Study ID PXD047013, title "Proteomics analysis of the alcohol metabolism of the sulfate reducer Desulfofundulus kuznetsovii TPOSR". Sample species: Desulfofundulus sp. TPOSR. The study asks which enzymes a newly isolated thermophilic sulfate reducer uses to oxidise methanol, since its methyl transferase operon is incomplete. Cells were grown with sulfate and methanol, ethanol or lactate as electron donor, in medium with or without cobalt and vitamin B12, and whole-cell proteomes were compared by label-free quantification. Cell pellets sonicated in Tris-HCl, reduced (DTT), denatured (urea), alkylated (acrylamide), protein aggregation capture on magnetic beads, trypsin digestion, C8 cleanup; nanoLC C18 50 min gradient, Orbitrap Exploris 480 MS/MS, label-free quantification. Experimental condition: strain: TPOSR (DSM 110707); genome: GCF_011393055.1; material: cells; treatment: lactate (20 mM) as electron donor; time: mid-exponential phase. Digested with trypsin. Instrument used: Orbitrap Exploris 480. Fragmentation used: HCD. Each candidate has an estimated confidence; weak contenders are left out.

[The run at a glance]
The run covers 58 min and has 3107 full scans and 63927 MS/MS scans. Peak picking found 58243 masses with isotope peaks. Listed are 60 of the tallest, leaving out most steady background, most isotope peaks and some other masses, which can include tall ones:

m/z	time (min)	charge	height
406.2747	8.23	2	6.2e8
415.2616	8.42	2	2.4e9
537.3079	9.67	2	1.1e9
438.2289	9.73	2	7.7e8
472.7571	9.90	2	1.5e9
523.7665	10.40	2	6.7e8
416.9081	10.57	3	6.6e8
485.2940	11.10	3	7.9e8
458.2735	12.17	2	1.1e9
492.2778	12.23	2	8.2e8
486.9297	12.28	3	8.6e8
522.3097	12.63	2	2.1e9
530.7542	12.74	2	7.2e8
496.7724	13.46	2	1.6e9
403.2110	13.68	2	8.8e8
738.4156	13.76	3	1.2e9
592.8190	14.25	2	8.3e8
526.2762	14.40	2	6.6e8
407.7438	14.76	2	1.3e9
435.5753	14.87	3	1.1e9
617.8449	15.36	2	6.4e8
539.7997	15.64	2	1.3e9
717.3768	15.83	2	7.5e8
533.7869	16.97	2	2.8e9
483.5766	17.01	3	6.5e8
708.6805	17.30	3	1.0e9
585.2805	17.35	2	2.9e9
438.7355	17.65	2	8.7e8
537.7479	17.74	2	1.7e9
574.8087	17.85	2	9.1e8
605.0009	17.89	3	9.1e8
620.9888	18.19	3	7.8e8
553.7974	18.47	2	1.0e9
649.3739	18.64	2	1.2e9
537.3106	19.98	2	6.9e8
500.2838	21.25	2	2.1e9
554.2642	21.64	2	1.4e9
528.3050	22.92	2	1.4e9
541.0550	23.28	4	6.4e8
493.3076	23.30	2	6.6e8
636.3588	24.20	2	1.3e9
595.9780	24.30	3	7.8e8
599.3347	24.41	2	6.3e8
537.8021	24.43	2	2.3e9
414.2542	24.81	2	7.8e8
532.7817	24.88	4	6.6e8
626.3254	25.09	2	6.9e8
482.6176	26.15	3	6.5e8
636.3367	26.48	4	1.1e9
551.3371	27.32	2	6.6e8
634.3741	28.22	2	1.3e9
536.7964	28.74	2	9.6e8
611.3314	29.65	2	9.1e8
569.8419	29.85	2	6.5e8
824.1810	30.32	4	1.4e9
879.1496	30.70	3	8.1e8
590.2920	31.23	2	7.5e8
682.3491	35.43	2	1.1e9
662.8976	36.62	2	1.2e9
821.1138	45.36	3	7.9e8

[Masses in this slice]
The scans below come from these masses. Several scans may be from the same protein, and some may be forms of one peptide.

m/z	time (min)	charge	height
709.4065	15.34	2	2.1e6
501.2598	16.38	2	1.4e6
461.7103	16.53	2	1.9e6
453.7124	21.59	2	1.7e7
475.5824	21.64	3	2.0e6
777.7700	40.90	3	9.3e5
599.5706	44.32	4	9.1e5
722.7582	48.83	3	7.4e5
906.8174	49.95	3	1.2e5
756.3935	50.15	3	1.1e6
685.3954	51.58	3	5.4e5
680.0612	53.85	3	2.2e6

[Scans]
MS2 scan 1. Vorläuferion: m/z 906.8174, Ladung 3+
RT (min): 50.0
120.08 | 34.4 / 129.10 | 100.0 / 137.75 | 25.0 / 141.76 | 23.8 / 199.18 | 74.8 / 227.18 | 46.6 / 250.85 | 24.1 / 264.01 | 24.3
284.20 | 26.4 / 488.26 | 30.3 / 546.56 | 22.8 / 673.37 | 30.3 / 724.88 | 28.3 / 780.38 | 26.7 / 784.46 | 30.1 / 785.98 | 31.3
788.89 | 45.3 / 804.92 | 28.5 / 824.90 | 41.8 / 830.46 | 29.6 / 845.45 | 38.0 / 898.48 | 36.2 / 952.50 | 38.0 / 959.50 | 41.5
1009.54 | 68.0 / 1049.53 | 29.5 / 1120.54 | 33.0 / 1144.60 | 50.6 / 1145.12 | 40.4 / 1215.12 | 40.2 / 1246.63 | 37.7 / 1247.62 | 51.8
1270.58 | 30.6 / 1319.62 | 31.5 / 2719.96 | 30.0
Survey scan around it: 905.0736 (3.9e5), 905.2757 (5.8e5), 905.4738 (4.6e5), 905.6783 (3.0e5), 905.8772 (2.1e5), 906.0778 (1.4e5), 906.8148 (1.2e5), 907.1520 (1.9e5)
Possible sequences:
1. ILGM(+15.99)GDVLTLIEKAQANFDAEQVAR | 90%
Protein: Signal recognition particle protein (ffh, A0A1M6KU80, Desulfofundulus thermosubterraneus)
Fragment annotation:
y6	673.37
y10	1120.54
y14(2+)	788.89
y17(2+)	952.50
y21(2+)	1144.60
y23(2+)	1246.63
b2	227.18
b3	284.20
b5	488.26
y14-NH3(2+)	780.38
a2	199.18
imm(F)	120.08

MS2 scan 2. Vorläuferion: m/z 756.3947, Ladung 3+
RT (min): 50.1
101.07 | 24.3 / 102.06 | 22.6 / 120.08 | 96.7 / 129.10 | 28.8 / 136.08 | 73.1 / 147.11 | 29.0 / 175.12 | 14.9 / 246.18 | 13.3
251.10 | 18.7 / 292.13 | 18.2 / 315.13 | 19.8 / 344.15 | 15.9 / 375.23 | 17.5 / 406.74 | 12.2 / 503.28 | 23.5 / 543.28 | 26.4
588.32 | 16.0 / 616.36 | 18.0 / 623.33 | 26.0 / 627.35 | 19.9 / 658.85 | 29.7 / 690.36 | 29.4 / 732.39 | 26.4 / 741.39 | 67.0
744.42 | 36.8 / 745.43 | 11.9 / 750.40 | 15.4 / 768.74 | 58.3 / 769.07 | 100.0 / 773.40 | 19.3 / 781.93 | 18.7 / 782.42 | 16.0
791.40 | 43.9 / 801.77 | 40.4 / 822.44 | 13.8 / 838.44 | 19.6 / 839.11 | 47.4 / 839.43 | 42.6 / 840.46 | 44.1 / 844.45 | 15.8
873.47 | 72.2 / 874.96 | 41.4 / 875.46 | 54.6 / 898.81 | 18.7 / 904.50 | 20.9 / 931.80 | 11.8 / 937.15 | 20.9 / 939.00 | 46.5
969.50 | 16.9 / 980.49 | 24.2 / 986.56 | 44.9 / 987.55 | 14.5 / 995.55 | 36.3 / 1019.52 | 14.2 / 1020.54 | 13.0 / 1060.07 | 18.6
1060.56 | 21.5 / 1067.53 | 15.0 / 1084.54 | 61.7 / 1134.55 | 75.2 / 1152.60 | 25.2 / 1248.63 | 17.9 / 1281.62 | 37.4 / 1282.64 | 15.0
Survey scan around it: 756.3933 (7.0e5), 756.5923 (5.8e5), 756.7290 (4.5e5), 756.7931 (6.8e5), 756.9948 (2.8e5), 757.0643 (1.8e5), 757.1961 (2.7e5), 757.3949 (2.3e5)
Possible sequences:
1. IRSADFTLDDFLEQLQEVK | 99%
Protein: Signal recognition particle protein (ffh, A0A1M6KU80, Desulfofundulus thermosubterraneus)
Fragment annotation:
y1	147.11
y2	246.18
y3	375.23
y4	503.28
y5	616.36
y6	744.42
y7	873.47
y8	986.56
y10	1248.63
b5	543.28
b6	690.36
b7	791.40
b8	904.50
b9	1019.52
b10	1134.55
b11	1281.62
y1-H2O	129.10
b7-H2O	773.40
parent-H2O(3+)	750.40
internal LDD	344.15
imm(Q)	101.07
imm(E)	102.06
imm(F)	120.08

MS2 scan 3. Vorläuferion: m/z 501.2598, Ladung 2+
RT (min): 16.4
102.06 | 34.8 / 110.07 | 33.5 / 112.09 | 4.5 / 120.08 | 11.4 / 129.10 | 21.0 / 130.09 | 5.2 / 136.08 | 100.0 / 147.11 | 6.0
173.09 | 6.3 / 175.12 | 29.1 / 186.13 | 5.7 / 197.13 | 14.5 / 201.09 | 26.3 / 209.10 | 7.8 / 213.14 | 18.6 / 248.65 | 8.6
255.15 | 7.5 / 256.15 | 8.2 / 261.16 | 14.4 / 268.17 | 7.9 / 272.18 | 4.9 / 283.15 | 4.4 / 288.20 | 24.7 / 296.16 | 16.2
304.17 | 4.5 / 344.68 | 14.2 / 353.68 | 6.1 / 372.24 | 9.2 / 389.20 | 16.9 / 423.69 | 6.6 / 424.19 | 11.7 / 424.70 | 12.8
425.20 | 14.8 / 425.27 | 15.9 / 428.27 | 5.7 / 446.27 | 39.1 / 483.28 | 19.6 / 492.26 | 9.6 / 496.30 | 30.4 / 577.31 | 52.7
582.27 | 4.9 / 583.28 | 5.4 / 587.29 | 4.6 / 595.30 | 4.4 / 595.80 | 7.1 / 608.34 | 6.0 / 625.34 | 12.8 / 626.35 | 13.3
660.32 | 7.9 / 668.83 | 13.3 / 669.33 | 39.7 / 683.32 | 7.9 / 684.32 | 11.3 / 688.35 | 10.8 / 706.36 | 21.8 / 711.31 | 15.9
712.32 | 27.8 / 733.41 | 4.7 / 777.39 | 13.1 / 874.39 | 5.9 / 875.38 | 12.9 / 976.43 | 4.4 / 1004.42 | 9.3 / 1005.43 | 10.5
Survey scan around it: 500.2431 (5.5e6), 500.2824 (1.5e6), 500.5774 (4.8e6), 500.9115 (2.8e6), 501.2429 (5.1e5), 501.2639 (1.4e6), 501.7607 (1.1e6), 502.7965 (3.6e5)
Possible sequences:
1. (-17.03)-QLAEMGKGGK | 99%
Protein: Signal recognition particle protein (ffh, A0A1M6KU80, Desulfofundulus thermosubterraneus)
Fragment annotation:
y1	147.11
y3	261.16
y5	446.27
y6	577.31
y7	706.36
y7(2+)	353.68
y8	777.39
y8(2+)	389.20
b3	296.16
b4	425.20
y1-H2O	129.10
y1-NH3	130.09
y2-H2O	186.13
y7-H2O	688.35
y7-H2O(2+)	344.68
a2	197.13
a3	268.17
parent-H2O(2+)	492.26
imm(E)	102.06

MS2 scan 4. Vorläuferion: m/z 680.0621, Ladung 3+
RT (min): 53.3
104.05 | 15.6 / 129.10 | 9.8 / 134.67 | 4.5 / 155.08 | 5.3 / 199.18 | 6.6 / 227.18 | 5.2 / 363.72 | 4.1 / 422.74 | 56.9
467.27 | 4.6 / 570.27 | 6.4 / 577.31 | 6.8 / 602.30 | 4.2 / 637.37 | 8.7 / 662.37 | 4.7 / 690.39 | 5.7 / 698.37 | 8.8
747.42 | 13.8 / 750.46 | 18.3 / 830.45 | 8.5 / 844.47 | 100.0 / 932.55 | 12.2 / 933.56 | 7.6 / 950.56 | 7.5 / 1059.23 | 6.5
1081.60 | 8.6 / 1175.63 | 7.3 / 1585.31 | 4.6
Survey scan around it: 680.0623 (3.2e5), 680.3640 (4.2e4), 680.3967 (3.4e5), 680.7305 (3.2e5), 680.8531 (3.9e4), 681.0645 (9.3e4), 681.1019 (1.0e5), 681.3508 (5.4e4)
Possible sequences:
1. LGPIQQIISMIPGLGNMKK | 99%
Protein: Signal recognition particle protein (ffh, A0A1M6KU80, Desulfofundulus thermosubterraneus)
Fragment annotation:
y5	577.31
y6	690.39
y7	747.42
y8	844.47
y8(2+)	422.74
y11	1175.63
b6	637.37
b7	750.46
b9	950.56
b10	1081.60
y1-H2O	129.10
b9-H2O	932.55
internal GP	155.08
internal PGLGNM	570.27
imm(M)	104.05

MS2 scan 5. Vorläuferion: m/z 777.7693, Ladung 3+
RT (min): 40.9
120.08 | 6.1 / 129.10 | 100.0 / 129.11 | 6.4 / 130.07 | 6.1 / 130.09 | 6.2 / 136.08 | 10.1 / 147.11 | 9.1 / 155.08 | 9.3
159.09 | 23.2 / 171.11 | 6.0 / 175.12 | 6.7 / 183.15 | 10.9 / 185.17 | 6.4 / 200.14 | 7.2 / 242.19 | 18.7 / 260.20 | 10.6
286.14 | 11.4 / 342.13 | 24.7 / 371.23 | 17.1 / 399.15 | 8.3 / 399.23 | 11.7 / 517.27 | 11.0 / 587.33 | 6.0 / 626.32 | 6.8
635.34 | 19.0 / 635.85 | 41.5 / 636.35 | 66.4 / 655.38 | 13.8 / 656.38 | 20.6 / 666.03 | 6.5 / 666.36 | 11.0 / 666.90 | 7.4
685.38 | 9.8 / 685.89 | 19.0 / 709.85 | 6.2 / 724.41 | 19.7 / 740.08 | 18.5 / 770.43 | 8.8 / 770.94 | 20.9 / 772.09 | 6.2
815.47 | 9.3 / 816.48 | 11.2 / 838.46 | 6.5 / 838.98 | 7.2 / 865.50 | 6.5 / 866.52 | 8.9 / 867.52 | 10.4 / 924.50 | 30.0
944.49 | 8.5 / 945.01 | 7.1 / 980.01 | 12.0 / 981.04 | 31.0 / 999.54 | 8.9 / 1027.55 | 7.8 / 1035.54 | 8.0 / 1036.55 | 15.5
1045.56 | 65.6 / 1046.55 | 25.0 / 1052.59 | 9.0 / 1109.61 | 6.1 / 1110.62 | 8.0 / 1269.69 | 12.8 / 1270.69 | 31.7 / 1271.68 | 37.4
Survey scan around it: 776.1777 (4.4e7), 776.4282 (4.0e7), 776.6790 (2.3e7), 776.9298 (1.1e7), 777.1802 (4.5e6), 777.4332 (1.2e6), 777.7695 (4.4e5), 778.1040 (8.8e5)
Possible sequences:
1. LKELGDIDDRELVYVEAIIK | 99%
Protein: Signal recognition particle protein (ffh, A0A1M6KU80, Desulfofundulus thermosubterraneus)
Fragment annotation:
y1	147.11
y2	260.20
y11(2+)	666.90
y12(2+)	724.41
y14(2+)	838.46
y16(2+)	924.50
y17(2+)	981.04
y18(2+)	1045.56
y19(2+)	1109.61
b2	242.19
b3	371.23
b16(2+)	944.49
b17(2+)	980.01
b18(2+)	1036.55
y1-H2O	129.10
y1-NH3	130.09
b18-H2O(2+)	1027.55
parent-NH3(3+)	772.09
internal LGD	286.14
internal LGDI	399.23
imm(R)	129.11
imm(Y)	136.08

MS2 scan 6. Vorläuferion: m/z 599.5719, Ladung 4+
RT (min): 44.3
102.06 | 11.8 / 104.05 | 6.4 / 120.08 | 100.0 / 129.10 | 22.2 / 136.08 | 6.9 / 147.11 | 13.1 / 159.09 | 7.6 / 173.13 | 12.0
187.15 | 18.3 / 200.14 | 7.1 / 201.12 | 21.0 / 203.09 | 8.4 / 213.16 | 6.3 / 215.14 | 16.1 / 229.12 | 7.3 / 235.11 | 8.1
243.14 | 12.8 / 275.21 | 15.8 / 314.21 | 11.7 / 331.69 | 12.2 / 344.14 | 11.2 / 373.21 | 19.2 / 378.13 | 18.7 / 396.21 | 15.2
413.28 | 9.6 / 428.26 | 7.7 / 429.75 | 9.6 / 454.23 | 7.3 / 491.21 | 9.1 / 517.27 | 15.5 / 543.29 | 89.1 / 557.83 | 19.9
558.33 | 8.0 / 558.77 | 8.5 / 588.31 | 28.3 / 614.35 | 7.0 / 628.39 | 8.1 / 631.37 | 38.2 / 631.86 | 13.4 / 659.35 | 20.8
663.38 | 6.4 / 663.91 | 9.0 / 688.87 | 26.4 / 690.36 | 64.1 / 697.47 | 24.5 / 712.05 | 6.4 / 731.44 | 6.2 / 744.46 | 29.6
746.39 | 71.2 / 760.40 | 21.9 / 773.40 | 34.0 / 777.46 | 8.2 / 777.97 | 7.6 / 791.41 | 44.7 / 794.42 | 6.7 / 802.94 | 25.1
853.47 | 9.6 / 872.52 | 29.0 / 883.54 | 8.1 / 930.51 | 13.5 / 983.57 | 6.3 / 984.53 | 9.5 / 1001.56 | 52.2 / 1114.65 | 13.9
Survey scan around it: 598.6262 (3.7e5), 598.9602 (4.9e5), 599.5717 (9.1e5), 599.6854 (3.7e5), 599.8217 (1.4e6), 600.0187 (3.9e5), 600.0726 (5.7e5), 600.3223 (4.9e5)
Against scan 2, the neutral mass is about 128.10 Da heavier. The peaks in common include scan 2's b5, b6, b7 and y1. Moved by the same mass: that scan's y4 to 631.37 (y5 here), y5 to 744.46 (y6 here), y6 to 872.52 (y7 here), y7 to 1001.56 (y8 here), y8 to 1114.65 (y9 here).
Possible sequences:
1. IRSADFTLDDFLEQLQEVKK | 99%
Protein: Signal recognition particle protein (ffh, A0A1M6KU80, Desulfofundulus thermosubterraneus)
Fragment annotation:
y1	147.11
y2	275.21
y5	631.37
y6	744.46
y7	872.52
y8	1001.56
y9	1114.65
y9(2+)	557.83
y11(2+)	688.87
y12(2+)	746.39
y13(2+)	802.94
b4	428.26
b5	543.29
b6	690.36
b7	791.41
b7(2+)	396.21
y1-H2O	129.10
y5-NH3	614.35
y8-NH3	984.53
y13-NH3(2+)	794.42
b7-H2O	773.40
b10-H2O(2+)	558.77
internal TL-CO	187.15
internal LD-CO	201.12
internal TL	215.14
internal LD	229.12
internal LE	243.14
internal LDD	344.14
internal DDF	378.13
internal LDDF	491.21
imm(E)	102.06
imm(F)	120.08

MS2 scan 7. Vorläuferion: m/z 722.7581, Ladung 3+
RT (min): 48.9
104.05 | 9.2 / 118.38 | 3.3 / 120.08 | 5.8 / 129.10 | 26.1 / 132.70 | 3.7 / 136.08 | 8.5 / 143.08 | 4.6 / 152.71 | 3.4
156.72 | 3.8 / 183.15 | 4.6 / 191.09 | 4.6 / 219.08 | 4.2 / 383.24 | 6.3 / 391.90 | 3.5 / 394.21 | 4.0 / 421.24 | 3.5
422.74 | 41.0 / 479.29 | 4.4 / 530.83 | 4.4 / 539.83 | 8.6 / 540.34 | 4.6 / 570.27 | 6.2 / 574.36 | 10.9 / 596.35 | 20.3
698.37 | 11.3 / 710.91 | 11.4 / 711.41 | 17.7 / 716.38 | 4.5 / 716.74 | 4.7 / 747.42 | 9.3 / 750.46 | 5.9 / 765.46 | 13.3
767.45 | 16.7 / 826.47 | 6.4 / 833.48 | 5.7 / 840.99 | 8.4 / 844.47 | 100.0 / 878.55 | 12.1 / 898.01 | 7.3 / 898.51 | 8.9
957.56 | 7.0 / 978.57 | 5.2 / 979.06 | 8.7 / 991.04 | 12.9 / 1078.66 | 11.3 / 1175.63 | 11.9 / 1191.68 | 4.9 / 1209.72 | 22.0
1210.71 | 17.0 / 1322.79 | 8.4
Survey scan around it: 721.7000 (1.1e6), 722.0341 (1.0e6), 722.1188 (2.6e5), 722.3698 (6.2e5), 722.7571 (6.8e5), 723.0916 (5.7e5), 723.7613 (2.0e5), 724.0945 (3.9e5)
Compared with scan 4, the neutral mass is about 128.09 Da heavier. Shared peaks include that scan's y7, y8, y8(2+) and y11. Moved by the same mass: scan 4's b6 to 765.46 (b7 here), b7 to 878.55 (b8 here), b9 to 1078.66 (b10 here).
Possible sequences:
1. KLGPIQQIISMIPGLGNMKK | 90%
Protein: Signal recognition particle protein (ffh, A0A1M6KU80, Desulfofundulus thermosubterraneus)
Fragment annotation:
y7	747.42
y8	844.47
y8(2+)	422.74
y9	957.56
y11	1175.63
b7	765.46
b7(2+)	383.24
b8	878.55
b10	1078.66
b10(2+)	539.83
b11	1209.72
b12	1322.79
y1-H2O	129.10
b10-H2O(2+)	530.83
b11-H2O	1191.68
b11-H2O(2+)	596.35
parent-H2O(3+)	716.74
internal SM-CO	191.09
internal SM	219.08
internal PGLGNM	570.27
imm(M)	104.05

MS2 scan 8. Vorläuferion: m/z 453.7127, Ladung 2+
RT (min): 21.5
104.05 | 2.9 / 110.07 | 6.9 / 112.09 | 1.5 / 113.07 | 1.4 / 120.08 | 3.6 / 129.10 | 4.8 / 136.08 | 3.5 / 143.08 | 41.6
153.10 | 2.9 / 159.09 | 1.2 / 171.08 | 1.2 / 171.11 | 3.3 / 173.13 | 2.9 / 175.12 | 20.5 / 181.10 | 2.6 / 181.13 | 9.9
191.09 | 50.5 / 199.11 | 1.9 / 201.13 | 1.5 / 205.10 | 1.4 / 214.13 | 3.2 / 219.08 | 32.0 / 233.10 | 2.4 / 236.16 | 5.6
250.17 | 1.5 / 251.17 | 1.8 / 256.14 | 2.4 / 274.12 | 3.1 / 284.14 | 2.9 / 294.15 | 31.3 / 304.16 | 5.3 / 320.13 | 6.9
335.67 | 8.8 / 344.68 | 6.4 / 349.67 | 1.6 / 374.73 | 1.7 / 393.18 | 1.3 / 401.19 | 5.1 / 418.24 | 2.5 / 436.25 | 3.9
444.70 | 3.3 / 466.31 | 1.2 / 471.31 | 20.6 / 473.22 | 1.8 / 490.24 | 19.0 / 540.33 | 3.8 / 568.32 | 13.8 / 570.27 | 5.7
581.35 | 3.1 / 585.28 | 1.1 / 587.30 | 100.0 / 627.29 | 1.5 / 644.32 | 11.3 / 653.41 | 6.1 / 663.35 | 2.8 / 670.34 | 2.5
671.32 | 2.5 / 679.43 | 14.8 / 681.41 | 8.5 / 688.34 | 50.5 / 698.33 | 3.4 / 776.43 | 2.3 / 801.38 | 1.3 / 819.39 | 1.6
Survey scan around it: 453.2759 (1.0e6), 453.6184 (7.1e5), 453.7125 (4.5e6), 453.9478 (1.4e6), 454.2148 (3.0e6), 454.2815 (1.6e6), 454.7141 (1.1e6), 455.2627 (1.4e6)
Possible sequences:
1. SMTPWER | 99%
Protein: Signal recognition particle protein (ffh, A0A1M6KU80, Desulfofundulus thermosubterraneus)
Fragment annotation:
y1	175.12
y2	304.16
y3	490.24
y4	587.30
y4(2+)	294.15
y5	688.34
y5(2+)	344.68
y6	819.39
b2	219.08
b3	320.13
y3-NH3	473.22
y4-NH3	570.27
y5-H2O	670.34
y5-NH3	671.32
y5-H2O(2+)	335.67
y6-H2O	801.38
y6-H2O(2+)	401.19
a2	191.09
parent-H2O(2+)	444.70
internal TP-CO	171.11
internal TP-H2O	181.10
internal TP	199.11
internal MT-CO	205.10
internal MT	233.10
internal PW-CO	256.14
internal PW	284.14
imm(M)	104.05
imm(R-NH3)	112.09
imm(W)	159.09

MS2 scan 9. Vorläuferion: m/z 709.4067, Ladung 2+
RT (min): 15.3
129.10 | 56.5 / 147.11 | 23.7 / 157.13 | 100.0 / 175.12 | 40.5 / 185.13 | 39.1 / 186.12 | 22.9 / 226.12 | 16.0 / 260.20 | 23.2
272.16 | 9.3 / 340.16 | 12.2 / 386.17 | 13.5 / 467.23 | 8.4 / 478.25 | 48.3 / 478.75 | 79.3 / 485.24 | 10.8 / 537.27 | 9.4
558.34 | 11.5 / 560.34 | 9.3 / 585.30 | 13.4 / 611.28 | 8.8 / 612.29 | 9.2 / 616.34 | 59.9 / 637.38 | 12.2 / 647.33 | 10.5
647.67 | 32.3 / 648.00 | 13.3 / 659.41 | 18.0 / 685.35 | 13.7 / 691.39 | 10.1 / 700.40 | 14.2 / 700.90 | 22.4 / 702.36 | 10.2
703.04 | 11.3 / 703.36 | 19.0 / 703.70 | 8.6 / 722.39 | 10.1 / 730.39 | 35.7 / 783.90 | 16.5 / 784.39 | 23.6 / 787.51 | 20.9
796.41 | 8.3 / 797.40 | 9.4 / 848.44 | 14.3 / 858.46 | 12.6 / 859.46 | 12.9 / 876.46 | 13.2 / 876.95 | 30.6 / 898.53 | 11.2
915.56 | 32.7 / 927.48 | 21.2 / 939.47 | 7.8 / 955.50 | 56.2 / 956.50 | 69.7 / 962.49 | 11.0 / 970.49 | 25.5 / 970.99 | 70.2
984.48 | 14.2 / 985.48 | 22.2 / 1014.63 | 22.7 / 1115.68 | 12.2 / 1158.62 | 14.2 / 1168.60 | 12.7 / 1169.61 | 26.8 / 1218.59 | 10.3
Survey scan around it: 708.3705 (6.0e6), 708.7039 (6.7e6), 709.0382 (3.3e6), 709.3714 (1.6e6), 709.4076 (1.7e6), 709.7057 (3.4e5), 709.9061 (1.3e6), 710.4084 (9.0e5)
Possible sequences:
1. GSGTTVQKVNSVLK | 99%
Protein: Signal recognition particle protein (ffh, A0A1M6KU80, Desulfofundulus thermosubterraneus)
Fragment annotation:
y1	147.11
y2	260.20
y5	560.34
y6	659.41
y7	787.51
y8	915.56
y9	1014.63
y10	1115.68
y10(2+)	558.34
y12(2+)	637.38
b9	858.46
b12	1158.62
y1-H2O	129.10
y8-NH3	898.53
b5-H2O	386.17
b6-H2O	485.24
b10-NH3	955.50
b10-NH3(2+)	478.25
parent-H2O(2+)	700.40
parent-NH3(2+)	700.90
b9 isotope	859.46

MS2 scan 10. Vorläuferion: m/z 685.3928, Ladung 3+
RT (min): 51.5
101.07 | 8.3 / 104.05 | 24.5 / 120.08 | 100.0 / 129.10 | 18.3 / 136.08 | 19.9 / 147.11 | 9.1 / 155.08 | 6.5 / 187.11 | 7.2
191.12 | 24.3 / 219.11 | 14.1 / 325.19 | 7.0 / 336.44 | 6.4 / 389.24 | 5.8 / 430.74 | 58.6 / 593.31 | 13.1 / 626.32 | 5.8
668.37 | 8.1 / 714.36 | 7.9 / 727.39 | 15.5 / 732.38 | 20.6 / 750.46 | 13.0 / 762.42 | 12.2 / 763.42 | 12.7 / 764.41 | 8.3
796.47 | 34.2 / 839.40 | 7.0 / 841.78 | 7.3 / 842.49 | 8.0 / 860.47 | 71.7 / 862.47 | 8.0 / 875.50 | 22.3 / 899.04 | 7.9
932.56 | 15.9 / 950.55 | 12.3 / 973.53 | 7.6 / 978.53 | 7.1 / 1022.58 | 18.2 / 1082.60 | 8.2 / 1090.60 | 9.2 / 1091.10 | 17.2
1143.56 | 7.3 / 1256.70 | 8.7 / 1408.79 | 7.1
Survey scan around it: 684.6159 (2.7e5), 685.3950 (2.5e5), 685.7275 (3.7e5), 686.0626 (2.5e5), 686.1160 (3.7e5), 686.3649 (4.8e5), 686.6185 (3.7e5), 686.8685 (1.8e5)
Against scan 4, the neutral mass is about 15.99 Da heavier. The peaks in common include that scan's b7. Moved by the same mass, divided by the ion's charge: scan 4's y7 to 763.42, y8 to 860.47, y8(2+) to 430.74.
Possible sequences:
1. LGPIQQIISMIPGLGNM(+15.99)KK | 90%
Protein: Signal recognition particle protein (ffh, A0A1M6KU80, Desulfofundulus thermosubterraneus)
Fragment annotation:
y1	147.11
y5	593.31
y7	763.42
y8	860.47
y8(2+)	430.74
b7	750.46
y1-H2O	129.10
y8-CH4SO	796.47
b9-H2O	932.56
imm(Q)	101.07
imm(M)	104.05

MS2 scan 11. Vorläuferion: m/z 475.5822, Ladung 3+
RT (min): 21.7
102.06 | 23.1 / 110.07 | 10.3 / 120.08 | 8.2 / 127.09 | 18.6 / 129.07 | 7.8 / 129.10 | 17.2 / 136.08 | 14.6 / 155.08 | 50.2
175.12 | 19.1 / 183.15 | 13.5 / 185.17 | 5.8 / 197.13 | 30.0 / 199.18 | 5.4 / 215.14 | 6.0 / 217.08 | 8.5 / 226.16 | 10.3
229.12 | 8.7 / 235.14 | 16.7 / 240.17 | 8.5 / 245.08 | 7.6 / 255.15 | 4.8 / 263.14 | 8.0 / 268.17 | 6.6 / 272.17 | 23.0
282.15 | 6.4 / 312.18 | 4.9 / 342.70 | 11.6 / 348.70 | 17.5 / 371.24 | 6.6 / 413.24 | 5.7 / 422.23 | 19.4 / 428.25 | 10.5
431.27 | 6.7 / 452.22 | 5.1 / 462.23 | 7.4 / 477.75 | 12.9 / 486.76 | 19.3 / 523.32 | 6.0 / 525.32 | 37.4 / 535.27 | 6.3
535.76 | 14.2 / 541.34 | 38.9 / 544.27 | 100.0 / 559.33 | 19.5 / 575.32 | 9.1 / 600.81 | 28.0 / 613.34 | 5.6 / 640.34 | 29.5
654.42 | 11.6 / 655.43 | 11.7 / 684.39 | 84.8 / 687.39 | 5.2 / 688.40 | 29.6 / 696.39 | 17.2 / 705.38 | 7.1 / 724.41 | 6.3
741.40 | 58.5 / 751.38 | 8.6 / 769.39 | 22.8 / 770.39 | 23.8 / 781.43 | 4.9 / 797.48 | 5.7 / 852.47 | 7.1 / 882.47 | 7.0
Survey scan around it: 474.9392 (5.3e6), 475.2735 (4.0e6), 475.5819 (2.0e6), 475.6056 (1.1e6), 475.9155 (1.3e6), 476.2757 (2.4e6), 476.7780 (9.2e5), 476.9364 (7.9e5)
Possible sequences:
1. (-17.03)-QIIDEFHQKQR | 99%
Protein: Cell fate regulator YlbF, YheA/YmcA/DUF963 family (Controls sporulation, competence, biofilm development) (SAMN02745219_00453, A0A1M6BMU0, Desulfofundulus thermosubterraneus)
Fragment annotation:
y1	175.12
y3	431.27
y4	559.33
y5	696.39
y5(2+)	348.70
y6(2+)	422.23
y7(2+)	486.76
y8(2+)	544.27
y9(2+)	600.81
y7-H2O(2+)	477.75
y8-H2O(2+)	535.27
y8-NH3(2+)	535.76
a2	197.13
imm(E)	102.06
imm(H)	110.07
imm(F)	120.08

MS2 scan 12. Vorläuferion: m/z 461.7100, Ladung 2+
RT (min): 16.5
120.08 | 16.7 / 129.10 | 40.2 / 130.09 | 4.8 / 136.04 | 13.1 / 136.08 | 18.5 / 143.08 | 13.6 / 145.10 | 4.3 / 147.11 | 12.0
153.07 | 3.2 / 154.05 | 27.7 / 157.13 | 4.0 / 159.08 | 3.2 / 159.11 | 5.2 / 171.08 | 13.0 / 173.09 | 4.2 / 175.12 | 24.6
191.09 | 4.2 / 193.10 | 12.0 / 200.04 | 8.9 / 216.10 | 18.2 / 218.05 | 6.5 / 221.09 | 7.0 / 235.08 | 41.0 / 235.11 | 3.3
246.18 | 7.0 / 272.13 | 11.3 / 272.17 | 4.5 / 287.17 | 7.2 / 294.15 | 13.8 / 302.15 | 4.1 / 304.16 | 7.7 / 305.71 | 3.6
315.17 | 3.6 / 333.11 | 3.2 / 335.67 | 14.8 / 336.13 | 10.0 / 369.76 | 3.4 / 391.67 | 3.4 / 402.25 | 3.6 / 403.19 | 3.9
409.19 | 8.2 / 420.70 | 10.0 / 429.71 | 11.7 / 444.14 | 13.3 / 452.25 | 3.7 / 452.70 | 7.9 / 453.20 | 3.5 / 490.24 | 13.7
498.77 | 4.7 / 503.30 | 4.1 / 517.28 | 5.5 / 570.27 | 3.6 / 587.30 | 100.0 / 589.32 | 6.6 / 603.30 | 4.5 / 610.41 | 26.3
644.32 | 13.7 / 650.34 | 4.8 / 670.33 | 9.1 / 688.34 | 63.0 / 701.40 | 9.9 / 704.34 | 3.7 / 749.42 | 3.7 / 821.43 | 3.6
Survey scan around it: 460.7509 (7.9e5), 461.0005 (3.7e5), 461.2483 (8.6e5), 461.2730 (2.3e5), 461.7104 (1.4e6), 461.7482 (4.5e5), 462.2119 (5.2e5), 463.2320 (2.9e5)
Compared with scan 8, the neutral mass is about 15.99 Da heavier. Shared peaks include that scan's y1, y2, y3, y4, y4(2+) and y5. Moved by the same mass: that scan's b2 to 235.08, b3 to 336.13.
Possible sequences:
1. SM(+15.99)TPWER | 99%
Protein: Signal recognition particle protein (ffh, A0A1M6KU80, Desulfofundulus thermosubterraneus)
Fragment annotation:
y1	175.12
y2	304.16
y3	490.24
y4	587.30
y4(2+)	294.15
y5	688.34
b2	235.08
b3	336.13
y4-NH3	570.27
y5-H2O	670.33
y5-H2O(2+)	335.67
y6-H2O(2+)	409.19
b2-CH4SO	171.08
b3-CH4SO	272.13
parent-CH4SO(2+)	429.71

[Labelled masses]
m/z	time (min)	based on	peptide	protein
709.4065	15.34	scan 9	GSGTTVQKVNSVLK	ffh
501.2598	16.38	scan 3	(-17.03)-QLAEMGKGGK	ffh
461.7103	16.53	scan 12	SM(+15.99)TPWER	ffh
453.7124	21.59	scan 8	SMTPWER	ffh
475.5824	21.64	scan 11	(-17.03)-QIIDEFHQKQR	Cell fate regulator YlbF, YheA/YmcA/DUF963 family (Controls sporulation, competence, biofilm development) (A0A1M6BMU0)
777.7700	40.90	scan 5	LKELGDIDDRELVYVEAIIK	ffh
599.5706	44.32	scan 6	IRSADFTLDDFLEQLQEVKK	ffh
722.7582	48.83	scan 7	KLGPIQQIISMIPGLGNMKK	ffh
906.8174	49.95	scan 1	ILGM(+15.99)GDVLTLIEKAQANFDAEQVAR	ffh
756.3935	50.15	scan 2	IRSADFTLDDFLEQLQEVK	ffh
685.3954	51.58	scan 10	LGPIQQIISMIPGLGNM(+15.99)KK	ffh
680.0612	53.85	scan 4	LGPIQQIISMIPGLGNMKK	ffh

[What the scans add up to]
- Scans 1, 2, 3, 4, 5, 6, 7, 8, 9, 10 and 12: 9 peptides of Signal recognition particle protein (ffh, A0A1M6KU80, Desulfofundulus thermosubterraneus). These scans cover residues 285-309, 314-379, 396-409 and 420-429 of its 447 residues.